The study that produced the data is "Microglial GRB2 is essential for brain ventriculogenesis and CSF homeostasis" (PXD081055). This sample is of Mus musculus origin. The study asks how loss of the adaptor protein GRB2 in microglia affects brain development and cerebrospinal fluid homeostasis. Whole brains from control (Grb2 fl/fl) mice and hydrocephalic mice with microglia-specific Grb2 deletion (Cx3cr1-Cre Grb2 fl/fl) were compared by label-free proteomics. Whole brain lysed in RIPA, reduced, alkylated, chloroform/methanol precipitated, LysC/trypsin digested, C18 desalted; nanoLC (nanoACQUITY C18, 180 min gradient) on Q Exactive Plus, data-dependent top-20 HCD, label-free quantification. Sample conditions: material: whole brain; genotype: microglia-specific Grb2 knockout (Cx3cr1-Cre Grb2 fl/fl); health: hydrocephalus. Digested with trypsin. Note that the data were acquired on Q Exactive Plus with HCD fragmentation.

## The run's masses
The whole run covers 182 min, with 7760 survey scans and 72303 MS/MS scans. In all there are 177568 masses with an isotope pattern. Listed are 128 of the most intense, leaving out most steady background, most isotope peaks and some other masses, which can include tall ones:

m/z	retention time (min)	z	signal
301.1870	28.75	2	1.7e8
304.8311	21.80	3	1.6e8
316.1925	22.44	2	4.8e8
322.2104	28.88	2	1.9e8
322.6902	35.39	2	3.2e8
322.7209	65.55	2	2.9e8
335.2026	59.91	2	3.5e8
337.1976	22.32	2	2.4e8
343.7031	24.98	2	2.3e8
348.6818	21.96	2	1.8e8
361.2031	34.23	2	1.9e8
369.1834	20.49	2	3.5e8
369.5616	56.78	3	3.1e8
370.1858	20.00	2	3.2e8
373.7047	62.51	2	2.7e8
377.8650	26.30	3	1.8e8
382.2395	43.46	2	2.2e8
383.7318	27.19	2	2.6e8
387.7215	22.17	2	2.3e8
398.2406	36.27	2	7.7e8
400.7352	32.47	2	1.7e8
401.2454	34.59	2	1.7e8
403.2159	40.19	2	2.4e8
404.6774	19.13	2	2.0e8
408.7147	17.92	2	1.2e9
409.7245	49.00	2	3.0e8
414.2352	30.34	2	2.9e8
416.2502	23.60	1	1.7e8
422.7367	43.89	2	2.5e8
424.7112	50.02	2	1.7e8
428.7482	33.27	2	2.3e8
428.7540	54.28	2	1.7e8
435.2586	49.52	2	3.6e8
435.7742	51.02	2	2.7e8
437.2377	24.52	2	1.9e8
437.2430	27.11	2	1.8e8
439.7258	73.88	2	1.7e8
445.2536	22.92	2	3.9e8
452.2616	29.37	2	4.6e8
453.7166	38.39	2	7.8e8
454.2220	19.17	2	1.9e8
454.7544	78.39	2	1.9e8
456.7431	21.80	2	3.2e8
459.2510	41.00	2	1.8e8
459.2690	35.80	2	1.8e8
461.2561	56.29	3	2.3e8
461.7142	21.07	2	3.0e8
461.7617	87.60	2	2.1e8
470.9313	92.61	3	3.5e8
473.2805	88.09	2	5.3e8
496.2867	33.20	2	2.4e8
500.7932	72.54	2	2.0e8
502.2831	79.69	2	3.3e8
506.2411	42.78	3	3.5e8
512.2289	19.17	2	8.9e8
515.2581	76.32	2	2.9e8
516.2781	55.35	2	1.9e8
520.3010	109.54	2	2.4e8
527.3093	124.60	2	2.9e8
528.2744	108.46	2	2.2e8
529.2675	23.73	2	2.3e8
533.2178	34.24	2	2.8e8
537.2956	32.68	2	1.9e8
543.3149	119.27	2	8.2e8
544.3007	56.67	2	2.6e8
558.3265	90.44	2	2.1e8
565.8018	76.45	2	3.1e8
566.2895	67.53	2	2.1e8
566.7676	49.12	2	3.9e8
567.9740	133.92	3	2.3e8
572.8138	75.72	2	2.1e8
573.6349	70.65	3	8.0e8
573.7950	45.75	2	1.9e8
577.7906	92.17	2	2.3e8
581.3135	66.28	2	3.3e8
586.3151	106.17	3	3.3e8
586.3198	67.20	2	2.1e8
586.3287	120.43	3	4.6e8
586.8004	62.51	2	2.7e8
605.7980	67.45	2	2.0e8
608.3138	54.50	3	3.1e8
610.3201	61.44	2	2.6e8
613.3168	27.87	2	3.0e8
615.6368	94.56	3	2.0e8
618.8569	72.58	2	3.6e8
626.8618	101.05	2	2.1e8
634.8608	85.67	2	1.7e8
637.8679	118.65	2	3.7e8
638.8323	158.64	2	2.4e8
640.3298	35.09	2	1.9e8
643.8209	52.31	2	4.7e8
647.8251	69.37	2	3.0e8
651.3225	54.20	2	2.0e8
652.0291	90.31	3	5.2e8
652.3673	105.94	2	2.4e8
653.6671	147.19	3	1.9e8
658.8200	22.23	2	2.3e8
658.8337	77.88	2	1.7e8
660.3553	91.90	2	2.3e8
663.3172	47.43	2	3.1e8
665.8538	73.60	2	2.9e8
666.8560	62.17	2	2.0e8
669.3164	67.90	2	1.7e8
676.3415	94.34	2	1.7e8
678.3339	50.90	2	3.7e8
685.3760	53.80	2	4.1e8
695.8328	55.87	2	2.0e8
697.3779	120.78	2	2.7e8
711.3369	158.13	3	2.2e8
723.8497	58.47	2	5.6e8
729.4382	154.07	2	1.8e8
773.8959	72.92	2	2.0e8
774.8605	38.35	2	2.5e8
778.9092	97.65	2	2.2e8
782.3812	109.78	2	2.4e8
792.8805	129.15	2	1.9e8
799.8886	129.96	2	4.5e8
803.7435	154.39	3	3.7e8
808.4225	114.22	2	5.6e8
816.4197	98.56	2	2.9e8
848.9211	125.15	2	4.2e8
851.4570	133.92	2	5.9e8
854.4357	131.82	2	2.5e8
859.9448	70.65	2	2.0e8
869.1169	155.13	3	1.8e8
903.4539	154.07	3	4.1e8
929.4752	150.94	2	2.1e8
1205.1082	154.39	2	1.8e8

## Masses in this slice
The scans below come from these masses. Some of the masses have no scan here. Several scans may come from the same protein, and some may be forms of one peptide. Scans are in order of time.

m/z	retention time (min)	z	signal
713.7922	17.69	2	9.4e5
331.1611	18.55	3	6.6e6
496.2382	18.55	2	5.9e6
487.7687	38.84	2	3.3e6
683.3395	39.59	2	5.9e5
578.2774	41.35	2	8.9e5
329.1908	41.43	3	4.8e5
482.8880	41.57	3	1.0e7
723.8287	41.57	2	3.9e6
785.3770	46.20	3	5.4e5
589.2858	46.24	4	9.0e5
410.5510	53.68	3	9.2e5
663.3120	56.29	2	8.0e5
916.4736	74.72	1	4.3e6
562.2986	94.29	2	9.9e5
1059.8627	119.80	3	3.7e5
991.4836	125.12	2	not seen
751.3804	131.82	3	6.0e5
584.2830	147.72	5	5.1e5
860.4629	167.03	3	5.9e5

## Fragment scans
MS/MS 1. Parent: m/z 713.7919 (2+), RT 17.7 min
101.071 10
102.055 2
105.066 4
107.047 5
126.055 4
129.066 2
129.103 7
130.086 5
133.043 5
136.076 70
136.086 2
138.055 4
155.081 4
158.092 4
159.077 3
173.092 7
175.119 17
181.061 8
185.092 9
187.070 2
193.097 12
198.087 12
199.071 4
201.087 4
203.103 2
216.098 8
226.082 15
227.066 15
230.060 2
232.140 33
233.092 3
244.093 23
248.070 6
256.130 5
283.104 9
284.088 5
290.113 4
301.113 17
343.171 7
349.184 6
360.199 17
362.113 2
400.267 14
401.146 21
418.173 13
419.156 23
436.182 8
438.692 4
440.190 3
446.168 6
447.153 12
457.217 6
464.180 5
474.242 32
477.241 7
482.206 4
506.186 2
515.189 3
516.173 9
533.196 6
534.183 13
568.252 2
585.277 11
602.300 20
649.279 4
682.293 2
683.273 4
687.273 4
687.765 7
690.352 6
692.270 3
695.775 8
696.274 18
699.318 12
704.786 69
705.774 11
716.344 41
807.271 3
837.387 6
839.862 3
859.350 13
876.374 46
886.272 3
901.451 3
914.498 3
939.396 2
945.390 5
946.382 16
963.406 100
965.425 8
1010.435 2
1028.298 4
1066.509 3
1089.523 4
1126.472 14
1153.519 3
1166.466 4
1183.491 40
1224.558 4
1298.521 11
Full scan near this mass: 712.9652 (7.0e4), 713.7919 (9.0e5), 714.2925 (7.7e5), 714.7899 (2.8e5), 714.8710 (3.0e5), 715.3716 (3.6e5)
Annotation: 175.119 y1 +R; 232.140 y2 +G; 360.199 y3 +Q; 474.242 y4 +N; 602.300 y5 +Q; 716.344 y6 +N; 876.374 y7 +C(cam); 438.692 y7^2; 963.406 y8 +S; 482.206 y8^2; 1126.472 y9 +Y; 1183.491 y10 +G; 1298.521 y11 +D; 244.093 b2 +QD; 301.113 b3 +G; 464.180 b4 +Y; 158.092 y1-NH3; 343.171 y3-NH3; 457.217 y4-NH3; 585.277 y5-NH3; 699.318 y6-NH3; 859.350 y7-NH3; 945.390 y8-H2O; 946.382 y8-NH3; 1166.466 y10-NH3; 226.082 b2-H2O; 227.066 b2-NH3; 283.104 b3-H2O; 284.088 b3-NH3; 446.168 b4-H2O; 447.153 b4-NH3; 533.196 b5-H2O; 534.183 b5-NH3; 807.271 b7-H2O; 101.071 a1; 216.098 a2; 436.182 a4; 704.786 p-H2O^2; 230.060 internal-SC(cam)-H2O; 248.070 internal-SC(cam); 362.113 internal-SC(cam)N; 133.043 immonium C(cam); 136.076 immonium Y
Best match: QDGYSC(cam)NQNQGR
Confidence: high

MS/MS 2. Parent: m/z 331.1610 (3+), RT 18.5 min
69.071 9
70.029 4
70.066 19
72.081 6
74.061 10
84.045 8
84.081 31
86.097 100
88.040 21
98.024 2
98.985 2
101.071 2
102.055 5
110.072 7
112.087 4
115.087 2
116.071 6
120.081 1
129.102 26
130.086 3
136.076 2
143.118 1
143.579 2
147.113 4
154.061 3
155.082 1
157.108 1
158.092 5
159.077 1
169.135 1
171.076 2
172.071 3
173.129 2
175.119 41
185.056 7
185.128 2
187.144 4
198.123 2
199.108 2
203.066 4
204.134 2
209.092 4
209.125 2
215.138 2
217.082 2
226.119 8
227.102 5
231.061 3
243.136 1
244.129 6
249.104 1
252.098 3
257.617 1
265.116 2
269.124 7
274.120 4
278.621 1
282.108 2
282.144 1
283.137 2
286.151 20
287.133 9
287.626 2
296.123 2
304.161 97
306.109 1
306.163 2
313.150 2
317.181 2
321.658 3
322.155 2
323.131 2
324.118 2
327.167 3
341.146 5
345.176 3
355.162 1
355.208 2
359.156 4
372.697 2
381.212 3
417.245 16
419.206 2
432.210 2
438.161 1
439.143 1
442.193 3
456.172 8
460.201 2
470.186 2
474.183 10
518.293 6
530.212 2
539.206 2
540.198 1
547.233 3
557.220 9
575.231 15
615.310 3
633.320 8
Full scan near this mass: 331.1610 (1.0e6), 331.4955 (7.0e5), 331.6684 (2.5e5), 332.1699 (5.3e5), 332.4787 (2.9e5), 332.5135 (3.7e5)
Annotation: 175.119 y1 +R; 304.161 y2 +E; 417.245 y3 +I; 209.125 y3^2; 518.293 y4 +T; 633.320 y5 +D; 381.212 y6^2 +K; 231.061 b2 +DD; 359.156 b3 +K; 474.183 b4 +D; 575.231 b5 +T; 157.108 y1-H2O; 158.092 y1-NH3; 286.151 y2-H2O; 287.133 y2-NH3; 143.579 y2-H2O^2; 615.310 y5-H2O; 372.697 y6-NH3^2; 341.146 b3-H2O; 171.076 b3-H2O^2; 456.172 b4-H2O; 557.220 b5-H2O; 88.040 a1; 203.066 a2; 547.233 a5; 187.144 internal-TI-CO; 215.138 internal-TI; 217.082 internal-DT; 243.136 internal-IE; 244.129 internal-DK; 327.167 internal-KDT-H2O; 345.176 internal-KDT; 460.201 internal-DKDT; 74.061 immonium T; 84.045 immonium E-H2O; 84.081 immonium K-NH3; 86.097 immonium L/I; 102.055 immonium E; 112.087 immonium R-NH3
Best match: DDKDTIER
Confidence: high

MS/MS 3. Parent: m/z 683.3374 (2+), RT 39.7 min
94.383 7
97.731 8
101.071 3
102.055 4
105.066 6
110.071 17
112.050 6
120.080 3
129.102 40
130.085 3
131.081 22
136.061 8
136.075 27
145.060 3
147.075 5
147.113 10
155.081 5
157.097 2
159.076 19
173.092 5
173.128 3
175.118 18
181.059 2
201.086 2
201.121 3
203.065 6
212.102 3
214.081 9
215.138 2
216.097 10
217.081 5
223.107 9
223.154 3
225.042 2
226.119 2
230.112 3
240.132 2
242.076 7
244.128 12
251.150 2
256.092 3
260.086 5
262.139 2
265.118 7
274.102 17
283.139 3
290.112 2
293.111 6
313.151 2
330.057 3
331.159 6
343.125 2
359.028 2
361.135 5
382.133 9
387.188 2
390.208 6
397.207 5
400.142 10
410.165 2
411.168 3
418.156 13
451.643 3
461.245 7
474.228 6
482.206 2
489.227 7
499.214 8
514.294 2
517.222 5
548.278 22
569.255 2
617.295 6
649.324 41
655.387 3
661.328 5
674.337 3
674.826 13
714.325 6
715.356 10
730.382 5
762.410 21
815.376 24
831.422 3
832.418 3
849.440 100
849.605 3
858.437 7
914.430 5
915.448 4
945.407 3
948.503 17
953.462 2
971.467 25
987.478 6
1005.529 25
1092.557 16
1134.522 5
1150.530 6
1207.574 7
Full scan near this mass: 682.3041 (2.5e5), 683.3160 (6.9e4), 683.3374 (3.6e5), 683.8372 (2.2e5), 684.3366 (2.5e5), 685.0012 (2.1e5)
Annotation: 175.118 y1 +R; 390.208 y3 +SQ; 461.245 y4 +A; 548.278 y5 +S; 649.324 y6 +T; 762.410 y7 +L; 849.440 y8 +S; 948.503 y9 +V; 1005.529 y10 +G; 1092.557 y11 +S; 159.076 b2 +SA; 274.102 b3 +D; 361.135 b4 +S; 418.156 b5 +G; 517.222 b6 +V; 831.422 y8-H2O; 832.418 y8-NH3; 256.092 b3-H2O; 343.125 b4-H2O; 400.142 b5-H2O; 499.214 b6-H2O; 131.081 a2; 489.227 a6; 129.102 internal-GV-CO; 145.060 internal-SG; 157.097 internal-GV; 173.128 internal-SL-CO; 201.121 internal-SL; 203.065 internal-DS; 215.138 internal-LT; 216.097 internal-SQ; 226.119 internal-SGV-H2O; 242.076 internal-DSG-H2O; 244.128 internal-SGV; 260.086 internal-DSG; 331.159 internal-SGVS; 101.071 immonium Q
Best match: SADSGVSLTSASQR
Confidence: high

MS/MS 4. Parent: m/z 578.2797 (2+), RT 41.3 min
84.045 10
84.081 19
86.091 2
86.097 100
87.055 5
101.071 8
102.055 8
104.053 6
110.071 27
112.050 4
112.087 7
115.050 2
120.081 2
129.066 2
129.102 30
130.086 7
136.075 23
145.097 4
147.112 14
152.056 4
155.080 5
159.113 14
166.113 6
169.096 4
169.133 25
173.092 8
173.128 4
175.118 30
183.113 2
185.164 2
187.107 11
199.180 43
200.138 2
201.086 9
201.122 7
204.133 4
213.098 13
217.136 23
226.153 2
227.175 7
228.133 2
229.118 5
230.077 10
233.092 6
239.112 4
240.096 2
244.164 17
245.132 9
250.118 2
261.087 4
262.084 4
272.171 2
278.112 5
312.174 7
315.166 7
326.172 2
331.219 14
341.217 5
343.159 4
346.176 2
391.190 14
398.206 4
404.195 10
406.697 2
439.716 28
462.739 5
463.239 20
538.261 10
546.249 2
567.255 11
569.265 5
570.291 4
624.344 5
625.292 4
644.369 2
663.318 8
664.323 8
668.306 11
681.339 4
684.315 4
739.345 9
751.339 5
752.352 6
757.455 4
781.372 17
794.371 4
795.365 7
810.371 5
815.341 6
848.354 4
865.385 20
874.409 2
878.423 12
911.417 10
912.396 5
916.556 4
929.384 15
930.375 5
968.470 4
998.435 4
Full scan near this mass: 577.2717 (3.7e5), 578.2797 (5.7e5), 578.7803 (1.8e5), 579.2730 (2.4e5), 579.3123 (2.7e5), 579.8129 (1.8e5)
Annotation: 147.112 y1 +K; 244.164 y2 +P; 404.195 y3 +C(cam); 567.255 y4 +Y; 668.306 y5 +T; 815.341 y6 +M(ox); 929.384 y7 +N; 227.175 b2 +LI; 341.217 b3 +N; 912.396 b7; 129.102 y1-H2O; 130.086 y1-NH3; 226.153 y2-H2O; 751.339 y6-CH4SO; 865.385 y7-CH4SO; 199.180 a2; 84.081 immonium K-NH3; 86.097 immonium L/I; 87.055 immonium N; 104.053 immonium M; 136.075 immonium Y
Best match: LINM(ox)TYC(cam)PK
Confidence: high

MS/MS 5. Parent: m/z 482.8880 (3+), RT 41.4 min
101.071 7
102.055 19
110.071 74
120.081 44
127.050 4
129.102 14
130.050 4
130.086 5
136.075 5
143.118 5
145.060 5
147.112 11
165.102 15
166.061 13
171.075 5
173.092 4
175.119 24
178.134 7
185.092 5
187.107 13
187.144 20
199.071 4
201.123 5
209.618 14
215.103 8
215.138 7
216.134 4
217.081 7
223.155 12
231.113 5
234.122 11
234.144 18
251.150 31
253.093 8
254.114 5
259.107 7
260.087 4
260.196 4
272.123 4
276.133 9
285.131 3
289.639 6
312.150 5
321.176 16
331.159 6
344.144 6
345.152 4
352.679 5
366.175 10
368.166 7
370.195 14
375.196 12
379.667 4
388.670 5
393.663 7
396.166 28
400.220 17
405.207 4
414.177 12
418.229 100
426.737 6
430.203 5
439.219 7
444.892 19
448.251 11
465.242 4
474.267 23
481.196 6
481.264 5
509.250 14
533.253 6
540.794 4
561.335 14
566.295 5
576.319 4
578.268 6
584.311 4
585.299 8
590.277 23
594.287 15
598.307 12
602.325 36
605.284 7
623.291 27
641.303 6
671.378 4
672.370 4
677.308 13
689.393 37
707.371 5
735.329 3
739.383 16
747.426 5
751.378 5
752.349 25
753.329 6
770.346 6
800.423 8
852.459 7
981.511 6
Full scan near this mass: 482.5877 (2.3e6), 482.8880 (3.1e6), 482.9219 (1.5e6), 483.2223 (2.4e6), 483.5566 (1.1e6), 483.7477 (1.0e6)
Annotation: 147.112 y1 +K; 234.144 y2 +S; 321.176 y3 +S; 418.229 y4 +P; 209.618 y4^2; 533.253 y5 +D; 590.277 y6 +G; 677.308 y7 +S; 414.177 b3 +EFH; 641.303 b5 +LN; 770.346 b6 +E; 129.102 y1-H2O; 130.086 y1-NH3; 216.134 y2-H2O; 400.220 y4-H2O; 259.107 b2-H2O; 396.166 b3-H2O; 509.250 b4-H2O; 623.291 b5-H2O; 312.150 b5-H2O^2; 102.055 a1; 127.050 internal-SG-H2O; 145.060 internal-SG; 185.092 internal-PS; 199.071 internal-ES-H2O; 217.081 internal-ES; 254.114 internal-PSS-H2O; 260.087 internal-SGD; 272.123 internal-PSS; 110.071 immonium H; 120.081 immonium F
Best match: EFHLNESGDPSSK
Confidence: high
Looks chimeric with: LHDVELHQVAER, 3+, precursor 482.59. Ions: 175.119 y1; 251.150 b2; 366.175 b3; 375.196 y3; 465.242 b4; 474.267 y4; 594.287 b5; 602.325 y5; 707.371 b6; 739.383 y6; 981.511 y8

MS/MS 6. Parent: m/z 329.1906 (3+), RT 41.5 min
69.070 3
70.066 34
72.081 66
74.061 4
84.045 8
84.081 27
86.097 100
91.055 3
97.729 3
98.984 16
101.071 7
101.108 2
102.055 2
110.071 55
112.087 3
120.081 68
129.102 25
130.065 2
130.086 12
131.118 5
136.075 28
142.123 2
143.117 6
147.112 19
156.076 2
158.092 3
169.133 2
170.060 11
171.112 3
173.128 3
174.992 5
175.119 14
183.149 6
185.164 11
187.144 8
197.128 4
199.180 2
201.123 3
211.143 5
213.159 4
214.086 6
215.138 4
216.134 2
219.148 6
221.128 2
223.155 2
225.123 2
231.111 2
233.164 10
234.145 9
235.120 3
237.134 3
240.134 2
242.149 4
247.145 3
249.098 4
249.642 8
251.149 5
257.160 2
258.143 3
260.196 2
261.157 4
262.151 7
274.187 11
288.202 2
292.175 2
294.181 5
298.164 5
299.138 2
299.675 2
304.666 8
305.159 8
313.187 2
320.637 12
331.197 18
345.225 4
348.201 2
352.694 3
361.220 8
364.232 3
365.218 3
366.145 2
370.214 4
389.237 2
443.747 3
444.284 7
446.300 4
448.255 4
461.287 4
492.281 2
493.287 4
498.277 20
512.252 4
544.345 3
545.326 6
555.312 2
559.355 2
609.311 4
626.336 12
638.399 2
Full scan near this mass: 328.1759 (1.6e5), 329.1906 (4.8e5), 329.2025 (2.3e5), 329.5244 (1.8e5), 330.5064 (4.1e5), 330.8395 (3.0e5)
Annotation: 175.119 y1 +R; 262.151 y2 +S; 361.220 y3 +V; 498.277 y4 +H; 249.642 y4^2; 626.336 y5 +Q; 370.214 y6^2 +L; 443.747 y7^2 +F; 247.145 b2 +VF; 158.092 y1-NH3; 609.311 y5-NH3; 305.159 y5-NH3^2; 304.666 b5-NH3^2; 219.148 a2; 233.164 internal-FL-CO; 237.134 internal-HV; 242.149 internal-LQ; 261.157 internal-FL; 72.081 immonium V; 84.045 immonium Q-NH3; 86.097 immonium L/I; 101.071 immonium Q; 110.071 immonium H; 112.087 immonium R-NH3; 120.081 immonium F
Best match: VFLQHVSR
Confidence: high

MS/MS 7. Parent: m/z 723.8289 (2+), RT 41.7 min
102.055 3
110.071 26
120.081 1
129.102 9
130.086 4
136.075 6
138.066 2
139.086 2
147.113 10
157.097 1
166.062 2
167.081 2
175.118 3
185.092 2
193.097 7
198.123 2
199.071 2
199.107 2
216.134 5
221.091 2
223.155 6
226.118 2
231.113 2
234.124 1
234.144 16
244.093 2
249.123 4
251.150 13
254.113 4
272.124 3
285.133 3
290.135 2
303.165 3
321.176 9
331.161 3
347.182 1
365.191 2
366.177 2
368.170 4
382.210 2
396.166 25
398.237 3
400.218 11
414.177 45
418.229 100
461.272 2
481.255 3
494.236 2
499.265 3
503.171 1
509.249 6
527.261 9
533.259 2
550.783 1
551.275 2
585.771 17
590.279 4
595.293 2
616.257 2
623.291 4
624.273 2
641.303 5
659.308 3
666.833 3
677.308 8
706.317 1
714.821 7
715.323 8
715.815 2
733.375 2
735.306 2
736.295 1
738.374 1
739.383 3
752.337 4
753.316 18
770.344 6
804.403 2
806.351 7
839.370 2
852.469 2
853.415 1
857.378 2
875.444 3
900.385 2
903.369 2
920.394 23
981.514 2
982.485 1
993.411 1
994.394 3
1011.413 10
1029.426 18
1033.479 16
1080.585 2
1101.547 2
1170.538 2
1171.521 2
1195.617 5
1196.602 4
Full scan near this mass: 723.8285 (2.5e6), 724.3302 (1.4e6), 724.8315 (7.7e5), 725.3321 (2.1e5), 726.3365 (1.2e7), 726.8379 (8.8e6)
The same neutral mass as scan 5, at another charge and at about the same time. Shared peaks include scan 5's b6, y1, y2, y3, y4, y5, y6 and y7.
Annotation: 147.113 y1 +K; 234.144 y2 +S; 321.176 y3 +S; 418.229 y4 +P; 533.259 y5 +D; 590.279 y6 +G; 677.308 y7 +S; 806.351 y8 +E; 920.394 y9 +N; 1033.479 y10 +L; 1170.538 y11 +H; 585.771 y11^2; 659.308 y12^2 +F; 414.177 b3 +EFH; 527.261 b4 +L; 641.303 b5 +N; 770.344 b6 +E; 857.378 b7 +S; 1029.426 b9 +GD; 129.102 y1-H2O; 130.086 y1-NH3; 216.134 y2-H2O; 303.165 y3-H2O; 400.218 y4-H2O; 903.369 y9-NH3; 396.166 b3-H2O; 509.249 b4-H2O; 623.291 b5-H2O; 624.273 b5-NH3; 752.337 b6-H2O; 753.316 b6-NH3; 839.370 b7-H2O; 1011.413 b9-H2O; 102.055 a1; 249.123 a2; 499.265 a4; 714.821 p-H2O^2; 157.097 internal-PS-CO; 167.081 internal-PS-H2O; 185.092 internal-PS; 223.155 internal-HL-CO; 244.093 internal-NE; 251.150 internal-HL; 254.113 internal-PSS-H2O; 272.124 internal-PSS; 285.133 internal-FH; 365.191 internal-HLN; 494.236 internal-HLNE; 110.071 immonium H; 120.081 immonium F; 715.323 p-H2O^2 iso1
Best match: EFHLNESGDPSSK
Confidence: high

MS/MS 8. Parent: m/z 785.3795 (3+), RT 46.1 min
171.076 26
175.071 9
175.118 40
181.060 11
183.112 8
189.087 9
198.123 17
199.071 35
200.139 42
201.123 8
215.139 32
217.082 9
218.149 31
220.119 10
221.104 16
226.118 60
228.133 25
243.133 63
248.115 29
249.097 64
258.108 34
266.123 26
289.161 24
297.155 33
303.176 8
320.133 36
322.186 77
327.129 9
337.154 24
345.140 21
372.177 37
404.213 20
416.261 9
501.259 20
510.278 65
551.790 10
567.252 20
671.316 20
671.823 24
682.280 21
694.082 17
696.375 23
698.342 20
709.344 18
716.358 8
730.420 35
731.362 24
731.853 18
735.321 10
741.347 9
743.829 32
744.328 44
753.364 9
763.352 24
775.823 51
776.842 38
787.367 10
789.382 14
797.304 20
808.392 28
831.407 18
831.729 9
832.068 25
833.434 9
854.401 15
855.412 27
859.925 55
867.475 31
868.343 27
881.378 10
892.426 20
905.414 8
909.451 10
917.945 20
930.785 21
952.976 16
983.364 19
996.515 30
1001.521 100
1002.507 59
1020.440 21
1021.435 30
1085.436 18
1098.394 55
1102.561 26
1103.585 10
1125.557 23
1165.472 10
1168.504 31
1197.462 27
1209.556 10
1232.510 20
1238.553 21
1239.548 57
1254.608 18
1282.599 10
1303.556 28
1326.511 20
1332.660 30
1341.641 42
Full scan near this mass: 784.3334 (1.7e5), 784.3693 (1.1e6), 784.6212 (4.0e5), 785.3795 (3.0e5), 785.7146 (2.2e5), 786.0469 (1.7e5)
Annotation: 175.118 y1 +R; 510.278 y4 +PHT; 696.375 y6 +SV; 833.434 y7 +H; 1001.521 y9 +PA; 501.259 y9^2; 1102.561 y10 +T; 551.790 y10^2; 1332.660 y12 +TE; 716.358 y13^2 +V; 831.407 y15^2 +TE; 859.925 y16^2 +G; 909.451 y17^2 +V; 952.976 y18^2 +S; 175.071 b2 +SS; 258.108 b3-H2O; 345.140 b4-H2O
Best match: SSTSSSVGTEVTETPAHSVPHTR
Confidence: high

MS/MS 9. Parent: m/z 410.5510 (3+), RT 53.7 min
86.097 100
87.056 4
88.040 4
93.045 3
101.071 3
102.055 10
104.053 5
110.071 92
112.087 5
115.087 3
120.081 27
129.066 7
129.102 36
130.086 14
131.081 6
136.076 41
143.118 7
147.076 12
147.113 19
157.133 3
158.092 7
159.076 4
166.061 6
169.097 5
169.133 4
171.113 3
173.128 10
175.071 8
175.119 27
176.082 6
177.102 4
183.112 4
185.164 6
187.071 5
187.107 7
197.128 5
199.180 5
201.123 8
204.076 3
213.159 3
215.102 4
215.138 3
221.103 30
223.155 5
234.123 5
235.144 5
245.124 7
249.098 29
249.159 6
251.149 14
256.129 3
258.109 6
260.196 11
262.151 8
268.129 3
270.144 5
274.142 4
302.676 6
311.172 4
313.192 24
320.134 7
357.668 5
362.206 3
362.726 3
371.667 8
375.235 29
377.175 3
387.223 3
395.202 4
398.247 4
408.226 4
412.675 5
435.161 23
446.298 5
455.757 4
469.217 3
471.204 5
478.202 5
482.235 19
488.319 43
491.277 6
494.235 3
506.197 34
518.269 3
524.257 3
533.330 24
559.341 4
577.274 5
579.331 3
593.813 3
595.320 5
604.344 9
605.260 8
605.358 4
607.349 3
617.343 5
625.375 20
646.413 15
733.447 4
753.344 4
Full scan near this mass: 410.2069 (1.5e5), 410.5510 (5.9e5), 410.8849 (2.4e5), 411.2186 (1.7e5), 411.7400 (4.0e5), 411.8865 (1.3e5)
Annotation: 175.119 y1 +R; 262.151 y2 +S; 375.235 y3 +I; 488.319 y4 +L; 625.375 y5 +H; 313.192 y5^2; 362.726 y6^2 +V; 398.247 y7^2 +A; 455.757 y8^2 +D; 491.277 y9^2 +A; 249.098 b2 +(pyro)-QH; 320.134 b3 +A; 435.161 b4 +D; 506.197 b5 +A; 605.260 b6 +V; 371.667 b7^2 +H; 158.092 y1-NH3; 245.124 y2-NH3; 221.103 a2; 478.202 a5; 577.274 a6; 143.118 internal-AV-CO; 159.076 internal-AD-CO; 171.113 internal-AV; 173.128 internal-IS-CO; 183.112 internal-IS-H2O; 187.071 internal-AD; 201.123 internal-IS; 223.155 internal-HL-CO; 251.149 internal-HL; 258.109 internal-ADA; 86.097 immonium L/I; 88.040 immonium D; 101.071 immonium Q; 110.071 immonium H; 112.087 immonium R-NH3
Best match: (pyro)-QHADAVHLISR
Confidence: high

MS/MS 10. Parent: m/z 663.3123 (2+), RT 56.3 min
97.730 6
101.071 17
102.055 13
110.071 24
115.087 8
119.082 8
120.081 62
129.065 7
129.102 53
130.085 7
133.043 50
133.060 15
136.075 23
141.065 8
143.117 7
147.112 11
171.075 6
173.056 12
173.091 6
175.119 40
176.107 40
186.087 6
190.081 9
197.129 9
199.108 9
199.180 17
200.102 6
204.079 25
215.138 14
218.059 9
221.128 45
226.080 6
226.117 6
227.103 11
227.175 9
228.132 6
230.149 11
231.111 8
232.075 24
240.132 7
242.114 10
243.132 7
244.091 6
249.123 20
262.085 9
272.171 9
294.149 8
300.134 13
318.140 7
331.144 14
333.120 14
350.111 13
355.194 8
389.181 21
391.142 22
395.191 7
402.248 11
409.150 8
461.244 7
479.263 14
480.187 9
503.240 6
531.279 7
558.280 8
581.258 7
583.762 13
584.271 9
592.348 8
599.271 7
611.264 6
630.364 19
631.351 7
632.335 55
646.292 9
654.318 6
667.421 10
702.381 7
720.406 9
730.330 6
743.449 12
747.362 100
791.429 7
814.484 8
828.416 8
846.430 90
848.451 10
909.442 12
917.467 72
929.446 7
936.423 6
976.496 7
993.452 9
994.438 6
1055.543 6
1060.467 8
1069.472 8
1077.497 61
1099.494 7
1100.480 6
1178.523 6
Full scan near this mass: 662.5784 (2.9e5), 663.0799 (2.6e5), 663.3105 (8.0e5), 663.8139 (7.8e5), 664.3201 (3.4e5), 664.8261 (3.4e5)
Annotation: 175.119 y1 +R; 402.248 y3 +NI; 632.335 y5 +TE; 747.362 y6 +D; 846.430 y7 +V; 917.467 y8 +A; 1077.497 y9 +C(cam); 249.123 b2 +FT; 409.150 b3 +C(cam); 480.187 b4 +A; 730.330 y6-NH3; 828.416 y7-H2O; 1060.467 y9-NH3; 581.258 y10-NH3^2; 231.111 b2-H2O; 391.142 b3-H2O; 221.128 a2; 204.079 internal-C(cam)A-CO; 226.080 internal-EN-H2O; 228.132 internal-NI; 232.075 internal-C(cam)A; 244.091 internal-EN; 262.085 internal-TC(cam); 331.144 internal-C(cam)AV; 333.120 internal-TC(cam)A; 102.055 immonium E; 120.081 immonium F; 133.043 immonium C(cam)
Best match: FTC(cam)AVDTENIR
Confidence: high

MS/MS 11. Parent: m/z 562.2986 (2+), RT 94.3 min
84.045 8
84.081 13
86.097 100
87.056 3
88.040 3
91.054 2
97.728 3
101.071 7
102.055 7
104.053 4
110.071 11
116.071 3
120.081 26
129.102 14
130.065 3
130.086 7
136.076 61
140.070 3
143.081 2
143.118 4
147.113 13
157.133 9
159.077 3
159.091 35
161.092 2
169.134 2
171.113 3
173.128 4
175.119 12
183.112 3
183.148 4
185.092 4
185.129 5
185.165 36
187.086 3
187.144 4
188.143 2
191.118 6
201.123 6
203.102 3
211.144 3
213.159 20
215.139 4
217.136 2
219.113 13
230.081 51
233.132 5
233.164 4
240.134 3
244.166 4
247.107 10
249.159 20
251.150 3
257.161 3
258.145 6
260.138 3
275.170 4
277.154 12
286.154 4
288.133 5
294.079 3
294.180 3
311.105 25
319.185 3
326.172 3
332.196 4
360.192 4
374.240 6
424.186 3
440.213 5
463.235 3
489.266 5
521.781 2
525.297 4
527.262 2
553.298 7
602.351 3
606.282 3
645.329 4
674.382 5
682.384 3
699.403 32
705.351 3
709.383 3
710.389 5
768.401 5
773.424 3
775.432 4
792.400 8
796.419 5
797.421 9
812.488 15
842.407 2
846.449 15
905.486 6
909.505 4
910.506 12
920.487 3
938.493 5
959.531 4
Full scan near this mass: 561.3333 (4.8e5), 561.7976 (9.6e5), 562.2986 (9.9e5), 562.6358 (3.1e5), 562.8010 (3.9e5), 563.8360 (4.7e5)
Annotation: 147.113 y1 +K; 374.240 y3 +NL; 489.266 y4 +D; 602.351 y5 +L; 699.403 y6 +P; 812.488 y7 +L; 959.531 y8 +M(ox); 311.105 b2 +YM(ox); 424.186 b3 +L; 129.102 y1-H2O; 130.086 y1-NH3; 247.107 b2-CH4SO; 360.192 b3-CH4SO; 326.172 internal-PLD; 440.213 internal-PLDN; 553.298 internal-PLDNL; 84.081 immonium K-NH3; 86.097 immonium L/I; 87.056 immonium N; 88.040 immonium D; 104.053 immonium M; 136.076 immonium Y
Best match: YM(ox)LPLDNLK with an M+1 precursor
Confidence: fairly high
Looks chimeric with: AFLFQDVQR, 2+, precursor 562.30. Ions: 175.119 y1; 219.113 b2; 332.196 b3; 645.329 y5; 792.400 y6; 905.486 y7

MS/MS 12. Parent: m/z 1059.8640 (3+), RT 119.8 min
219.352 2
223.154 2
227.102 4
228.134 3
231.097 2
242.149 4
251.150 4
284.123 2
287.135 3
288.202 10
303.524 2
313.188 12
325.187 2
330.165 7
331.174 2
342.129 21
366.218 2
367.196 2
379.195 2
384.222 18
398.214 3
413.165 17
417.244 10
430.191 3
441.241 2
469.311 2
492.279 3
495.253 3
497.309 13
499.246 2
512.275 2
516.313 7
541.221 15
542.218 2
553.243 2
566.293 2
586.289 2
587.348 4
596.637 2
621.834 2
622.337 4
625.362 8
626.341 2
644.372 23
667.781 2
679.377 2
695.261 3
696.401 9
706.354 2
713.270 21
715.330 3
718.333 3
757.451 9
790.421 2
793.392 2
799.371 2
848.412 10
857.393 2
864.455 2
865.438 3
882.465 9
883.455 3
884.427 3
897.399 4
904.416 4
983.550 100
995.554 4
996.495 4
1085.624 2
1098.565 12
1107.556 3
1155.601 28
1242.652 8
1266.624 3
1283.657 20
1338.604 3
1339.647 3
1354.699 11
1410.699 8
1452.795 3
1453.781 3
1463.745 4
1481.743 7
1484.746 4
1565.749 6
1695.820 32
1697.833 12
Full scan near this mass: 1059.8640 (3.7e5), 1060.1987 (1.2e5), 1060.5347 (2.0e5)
Annotation: 288.202 y2 +LR; 417.244 y3 +E; 516.313 y4 +V; 587.348 y5 +A; 644.372 y6 +G; 757.451 y7 +L; 983.550 y9 +PE; 492.279 y9^2; 1098.565 y10 +D; 1155.601 y11 +G; 1283.657 y12 +Q; 1354.699 y13 +A; 1695.820 y16 +PDE; 848.412 y16^2; 313.188 b3 +ALQ; 384.222 b4 +A; 497.309 b5 +L; 625.362 b6 +Q; 696.401 b7 +A; 882.465 b9 +GE; 995.554 b10 +L; 1410.699 b14; 1481.743 b15 +A; 1266.624 y12-NH3; 366.218 b4-H2O; 367.196 b4-NH3; 679.377 b7-NH3; 864.455 b9-H2O; 865.438 b9-NH3; 1107.556 b11-NH3; 1463.745 b15-H2O; 469.311 a5; 227.102 internal-PE; 228.134 internal-GAV; 242.149 internal-LQ; 284.123 internal-APD; 287.135 internal-SQA; 330.165 internal-LES; 342.129 internal-PDE; 413.165 internal-APDE; 541.221 internal-PDEAQ
Best match: ALQALQAGELESQAAPDEAQGDPELGAVELR with an M+1 precursor
Confidence: fairly high

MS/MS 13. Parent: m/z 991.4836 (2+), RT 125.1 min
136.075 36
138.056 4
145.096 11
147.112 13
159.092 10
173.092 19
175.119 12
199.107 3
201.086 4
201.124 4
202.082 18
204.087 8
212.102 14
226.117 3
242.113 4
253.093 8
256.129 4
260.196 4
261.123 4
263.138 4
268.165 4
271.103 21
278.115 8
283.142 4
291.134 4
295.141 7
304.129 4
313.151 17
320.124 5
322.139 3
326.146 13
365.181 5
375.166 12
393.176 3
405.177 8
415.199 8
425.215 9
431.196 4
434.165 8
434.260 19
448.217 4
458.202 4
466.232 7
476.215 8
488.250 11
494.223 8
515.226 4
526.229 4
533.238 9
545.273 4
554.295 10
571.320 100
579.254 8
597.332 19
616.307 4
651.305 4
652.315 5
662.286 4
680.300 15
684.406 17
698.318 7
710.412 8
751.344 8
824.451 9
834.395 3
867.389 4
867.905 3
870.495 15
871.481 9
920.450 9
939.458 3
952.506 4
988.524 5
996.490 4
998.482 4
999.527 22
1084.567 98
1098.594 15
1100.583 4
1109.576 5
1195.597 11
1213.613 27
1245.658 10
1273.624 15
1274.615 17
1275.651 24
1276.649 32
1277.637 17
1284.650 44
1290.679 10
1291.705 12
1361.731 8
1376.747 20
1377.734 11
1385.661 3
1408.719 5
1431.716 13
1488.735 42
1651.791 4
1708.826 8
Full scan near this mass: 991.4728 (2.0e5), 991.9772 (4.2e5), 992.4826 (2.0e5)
Annotation: 147.112 y1 +K; 260.196 y2 +L; 434.260 y4 +SS; 597.332 y5 +Y; 710.412 y6 +L; 824.451 y7 +N; 1084.567 y9 +PY; 1213.613 y10 +E; 1284.650 y11 +A; 1431.716 y12 +F; 1488.735 y13 +G; 1651.791 y14 +Y; 1708.826 y15 +G; 173.092 b2 +TA; 494.223 b5 +TGY; 698.318 b7 +GF; 1195.597 y10-H2O; 256.129 b3-H2O; 313.151 b4-H2O; 476.215 b5-H2O; 533.238 b6-H2O; 680.300 b7-H2O; 751.344 b8-H2O; 145.096 a2; 466.232 a5; 278.115 internal-GYG; 304.129 internal-TGY-H2O; 322.139 internal-TGY; 375.166 internal-PYN; 393.176 internal-ATGY; 405.177 internal-GFAE; 488.250 internal-PYNL; 136.075 immonium Y
Best match: TATGYGFAEPYNLYSSLK
Confidence: high

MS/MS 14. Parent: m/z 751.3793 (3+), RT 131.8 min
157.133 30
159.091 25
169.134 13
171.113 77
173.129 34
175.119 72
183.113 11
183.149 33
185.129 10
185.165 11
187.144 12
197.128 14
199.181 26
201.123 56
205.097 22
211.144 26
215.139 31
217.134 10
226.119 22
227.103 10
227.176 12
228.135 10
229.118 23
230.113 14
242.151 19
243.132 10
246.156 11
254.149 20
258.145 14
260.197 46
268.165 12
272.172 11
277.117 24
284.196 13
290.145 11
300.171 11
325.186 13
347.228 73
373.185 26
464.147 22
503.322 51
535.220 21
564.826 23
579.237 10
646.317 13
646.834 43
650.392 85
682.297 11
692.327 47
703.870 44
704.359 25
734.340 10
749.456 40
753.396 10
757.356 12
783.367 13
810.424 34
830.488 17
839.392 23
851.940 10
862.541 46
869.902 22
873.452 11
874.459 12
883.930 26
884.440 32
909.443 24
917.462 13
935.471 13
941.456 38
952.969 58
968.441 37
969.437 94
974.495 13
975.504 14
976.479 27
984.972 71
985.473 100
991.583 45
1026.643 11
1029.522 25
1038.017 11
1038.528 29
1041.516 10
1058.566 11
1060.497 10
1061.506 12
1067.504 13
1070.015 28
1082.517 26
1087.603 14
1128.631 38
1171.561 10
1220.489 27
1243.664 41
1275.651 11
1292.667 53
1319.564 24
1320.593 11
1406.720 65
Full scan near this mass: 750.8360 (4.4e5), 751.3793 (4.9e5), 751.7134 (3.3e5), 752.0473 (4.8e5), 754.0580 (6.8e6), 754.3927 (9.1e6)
Annotation: 260.197 y2 +LK; 347.228 y3 +S; 503.322 y5 +GV; 650.392 y6 +F; 749.456 y7 +V; 862.541 y8 +L; 991.583 y9 +E; 1128.631 y10 +H; 564.826 y10^2; 1243.664 y11 +D; 1406.720 y12 +Y; 703.870 y12^2; 753.396 y13^2 +V; 810.424 y14^2 +N; 941.456 y16^2 +DM(ox); 984.972 y17^2 +S; 1041.516 y18^2 +L; 1070.015 y19^2 +G; 171.113 b2 +LG; 284.196 b3 +L; 215.139 y4-NH3^2; 952.969 y17-CH4SO^2; 1061.506 y19-NH3^2; 1060.497 b10-CH4SO; 258.145 internal-GLS; 464.147 internal-SDM(ox)N; 985.473 y17^2 iso1
Best match: LGLSDM(ox)NVYDHELVFGVSLK
Confidence: high

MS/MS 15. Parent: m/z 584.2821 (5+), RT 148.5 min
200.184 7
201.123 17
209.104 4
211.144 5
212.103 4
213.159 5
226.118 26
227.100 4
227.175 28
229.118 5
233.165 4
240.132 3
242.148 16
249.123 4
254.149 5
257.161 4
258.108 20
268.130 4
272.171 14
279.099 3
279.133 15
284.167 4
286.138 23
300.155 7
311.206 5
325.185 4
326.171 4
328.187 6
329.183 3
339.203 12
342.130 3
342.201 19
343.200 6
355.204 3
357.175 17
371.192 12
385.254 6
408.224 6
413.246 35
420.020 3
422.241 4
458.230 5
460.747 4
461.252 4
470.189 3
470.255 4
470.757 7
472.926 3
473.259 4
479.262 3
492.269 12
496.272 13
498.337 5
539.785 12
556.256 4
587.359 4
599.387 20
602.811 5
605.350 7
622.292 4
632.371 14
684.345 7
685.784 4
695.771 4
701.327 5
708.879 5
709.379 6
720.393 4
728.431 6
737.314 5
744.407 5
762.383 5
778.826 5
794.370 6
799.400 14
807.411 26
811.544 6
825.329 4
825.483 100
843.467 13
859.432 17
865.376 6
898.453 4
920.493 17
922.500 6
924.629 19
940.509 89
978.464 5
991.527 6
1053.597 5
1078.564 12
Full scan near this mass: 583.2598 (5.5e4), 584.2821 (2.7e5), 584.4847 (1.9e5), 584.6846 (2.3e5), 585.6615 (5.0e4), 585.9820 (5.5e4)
Annotation: no ion series assigned
Best match: unidentified

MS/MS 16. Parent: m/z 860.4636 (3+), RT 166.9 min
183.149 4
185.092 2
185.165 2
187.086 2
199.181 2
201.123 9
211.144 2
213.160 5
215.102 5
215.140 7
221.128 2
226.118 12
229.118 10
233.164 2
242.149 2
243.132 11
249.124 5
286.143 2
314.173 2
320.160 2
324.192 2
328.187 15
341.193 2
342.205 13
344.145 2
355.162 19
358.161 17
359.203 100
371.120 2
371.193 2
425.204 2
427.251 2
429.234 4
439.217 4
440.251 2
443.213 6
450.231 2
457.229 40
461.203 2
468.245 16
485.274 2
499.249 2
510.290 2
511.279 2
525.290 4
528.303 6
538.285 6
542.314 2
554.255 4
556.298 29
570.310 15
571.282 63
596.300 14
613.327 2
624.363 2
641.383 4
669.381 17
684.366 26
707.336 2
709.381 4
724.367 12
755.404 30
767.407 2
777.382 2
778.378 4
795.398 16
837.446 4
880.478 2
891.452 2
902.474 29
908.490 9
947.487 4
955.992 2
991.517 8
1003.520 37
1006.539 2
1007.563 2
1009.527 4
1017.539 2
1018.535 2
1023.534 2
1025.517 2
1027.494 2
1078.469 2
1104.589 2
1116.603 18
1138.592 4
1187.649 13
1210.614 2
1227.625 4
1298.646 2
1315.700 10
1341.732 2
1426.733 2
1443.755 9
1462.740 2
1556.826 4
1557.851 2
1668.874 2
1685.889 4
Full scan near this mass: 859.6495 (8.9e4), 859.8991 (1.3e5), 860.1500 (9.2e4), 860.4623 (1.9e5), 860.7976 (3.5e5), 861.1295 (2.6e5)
Annotation: 359.203 y3 +PSR; 571.282 y5 +PD; 286.143 y5^2; 684.366 y6 +L; 755.404 y7 +A; 902.474 y8 +F; 1003.520 y9 +T; 1116.603 y10 +L; 1187.649 y11 +A; 1315.700 y12 +Q; 1443.755 y13 +Q; 1685.889 y15 +EL; 955.992 y17^2 +PQ; 215.102 b2 +VD; 328.187 b3 +I; 457.229 b4 +E; 556.298 b5 +V; 669.381 b6 +L; 1023.534 b9 +PQE; 341.193 y3-H2O; 554.255 y5-NH3; 1426.733 y13-NH3; 947.487 y17-NH3^2; 439.217 b4-H2O; 538.285 b5-H2O; 429.234 a4; 528.303 a5; 641.383 a6; 183.149 internal-LP-CO; 185.092 internal-PS; 185.165 internal-VL-CO; 201.123 internal-DI-CO; 211.144 internal-LP; 213.160 internal-VL; 215.140 internal-LT; 221.128 internal-TF-CO; 226.118 internal-PQ; 229.118 internal-DI; 242.149 internal-LQ; 243.132 internal-IE; 249.124 internal-TF; 320.160 internal-TFA; 355.162 internal-PQE; 358.161 internal-DIE; 371.193 internal-QEL; 468.245 internal-LPQE; 499.249 internal-QELQ; 596.300 internal-PQELQ
Best match: VDIEVLPQELQQALTFALPDPSR
Confidence: high

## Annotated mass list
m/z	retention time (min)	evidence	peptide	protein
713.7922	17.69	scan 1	QDGYSC(cam)NQNQGR	Adam23
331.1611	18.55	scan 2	DDKDTIER	Rac3
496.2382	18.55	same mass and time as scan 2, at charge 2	DDKDTIER	Rac3
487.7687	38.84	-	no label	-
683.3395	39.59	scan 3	SADSGVSLTSASQR	Madd
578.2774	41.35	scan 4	LINM(ox)TYC(cam)PK	Madd
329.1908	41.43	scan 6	VFLQHVSR	Ermp1
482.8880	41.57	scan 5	EFHLNESGDPSSK	Set
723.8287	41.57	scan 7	EFHLNESGDPSSK	Set
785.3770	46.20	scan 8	SSTSSSVGTEVTETPAHSVPHTR	Nav1
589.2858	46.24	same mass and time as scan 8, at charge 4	SSTSSSVGTEVTETPAHSVPHTR	Nav1
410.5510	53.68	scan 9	(pyro)-QHADAVHLISR	Adam23
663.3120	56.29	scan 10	FTC(cam)AVDTENIR	Gnas (or a close relative)
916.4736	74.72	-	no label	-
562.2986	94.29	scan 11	YM(ox)LPLDNLK with an M+1 precursor	Dnm3 (or a close relative)
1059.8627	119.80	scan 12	ALQALQAGELESQAAPDEAQGDPELGAVELR with an M+1 precursor	-
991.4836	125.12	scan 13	TATGYGFAEPYNLYSSLK	Pik3r1
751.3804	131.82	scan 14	LGLSDM(ox)NVYDHELVFGVSLK	Blmh
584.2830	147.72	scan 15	no label	-
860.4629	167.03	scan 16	VDIEVLPQELQQALTFALPDPSR	Madd

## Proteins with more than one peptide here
- Scans 1 and 9: 2 peptides of Disintegrin and metalloproteinase domain-containing protein 23 (Adam23, Q9R1V7). These scans cover residues 378-388 and 584-595 of its 829 residues.
- Scans 3, 4 and 16: 3 peptides of MAP kinase-activating death domain protein (Madd, Q80U28). These scans cover residues 266-288, 1159-1172 and 1479-1487 of its 1577 residues.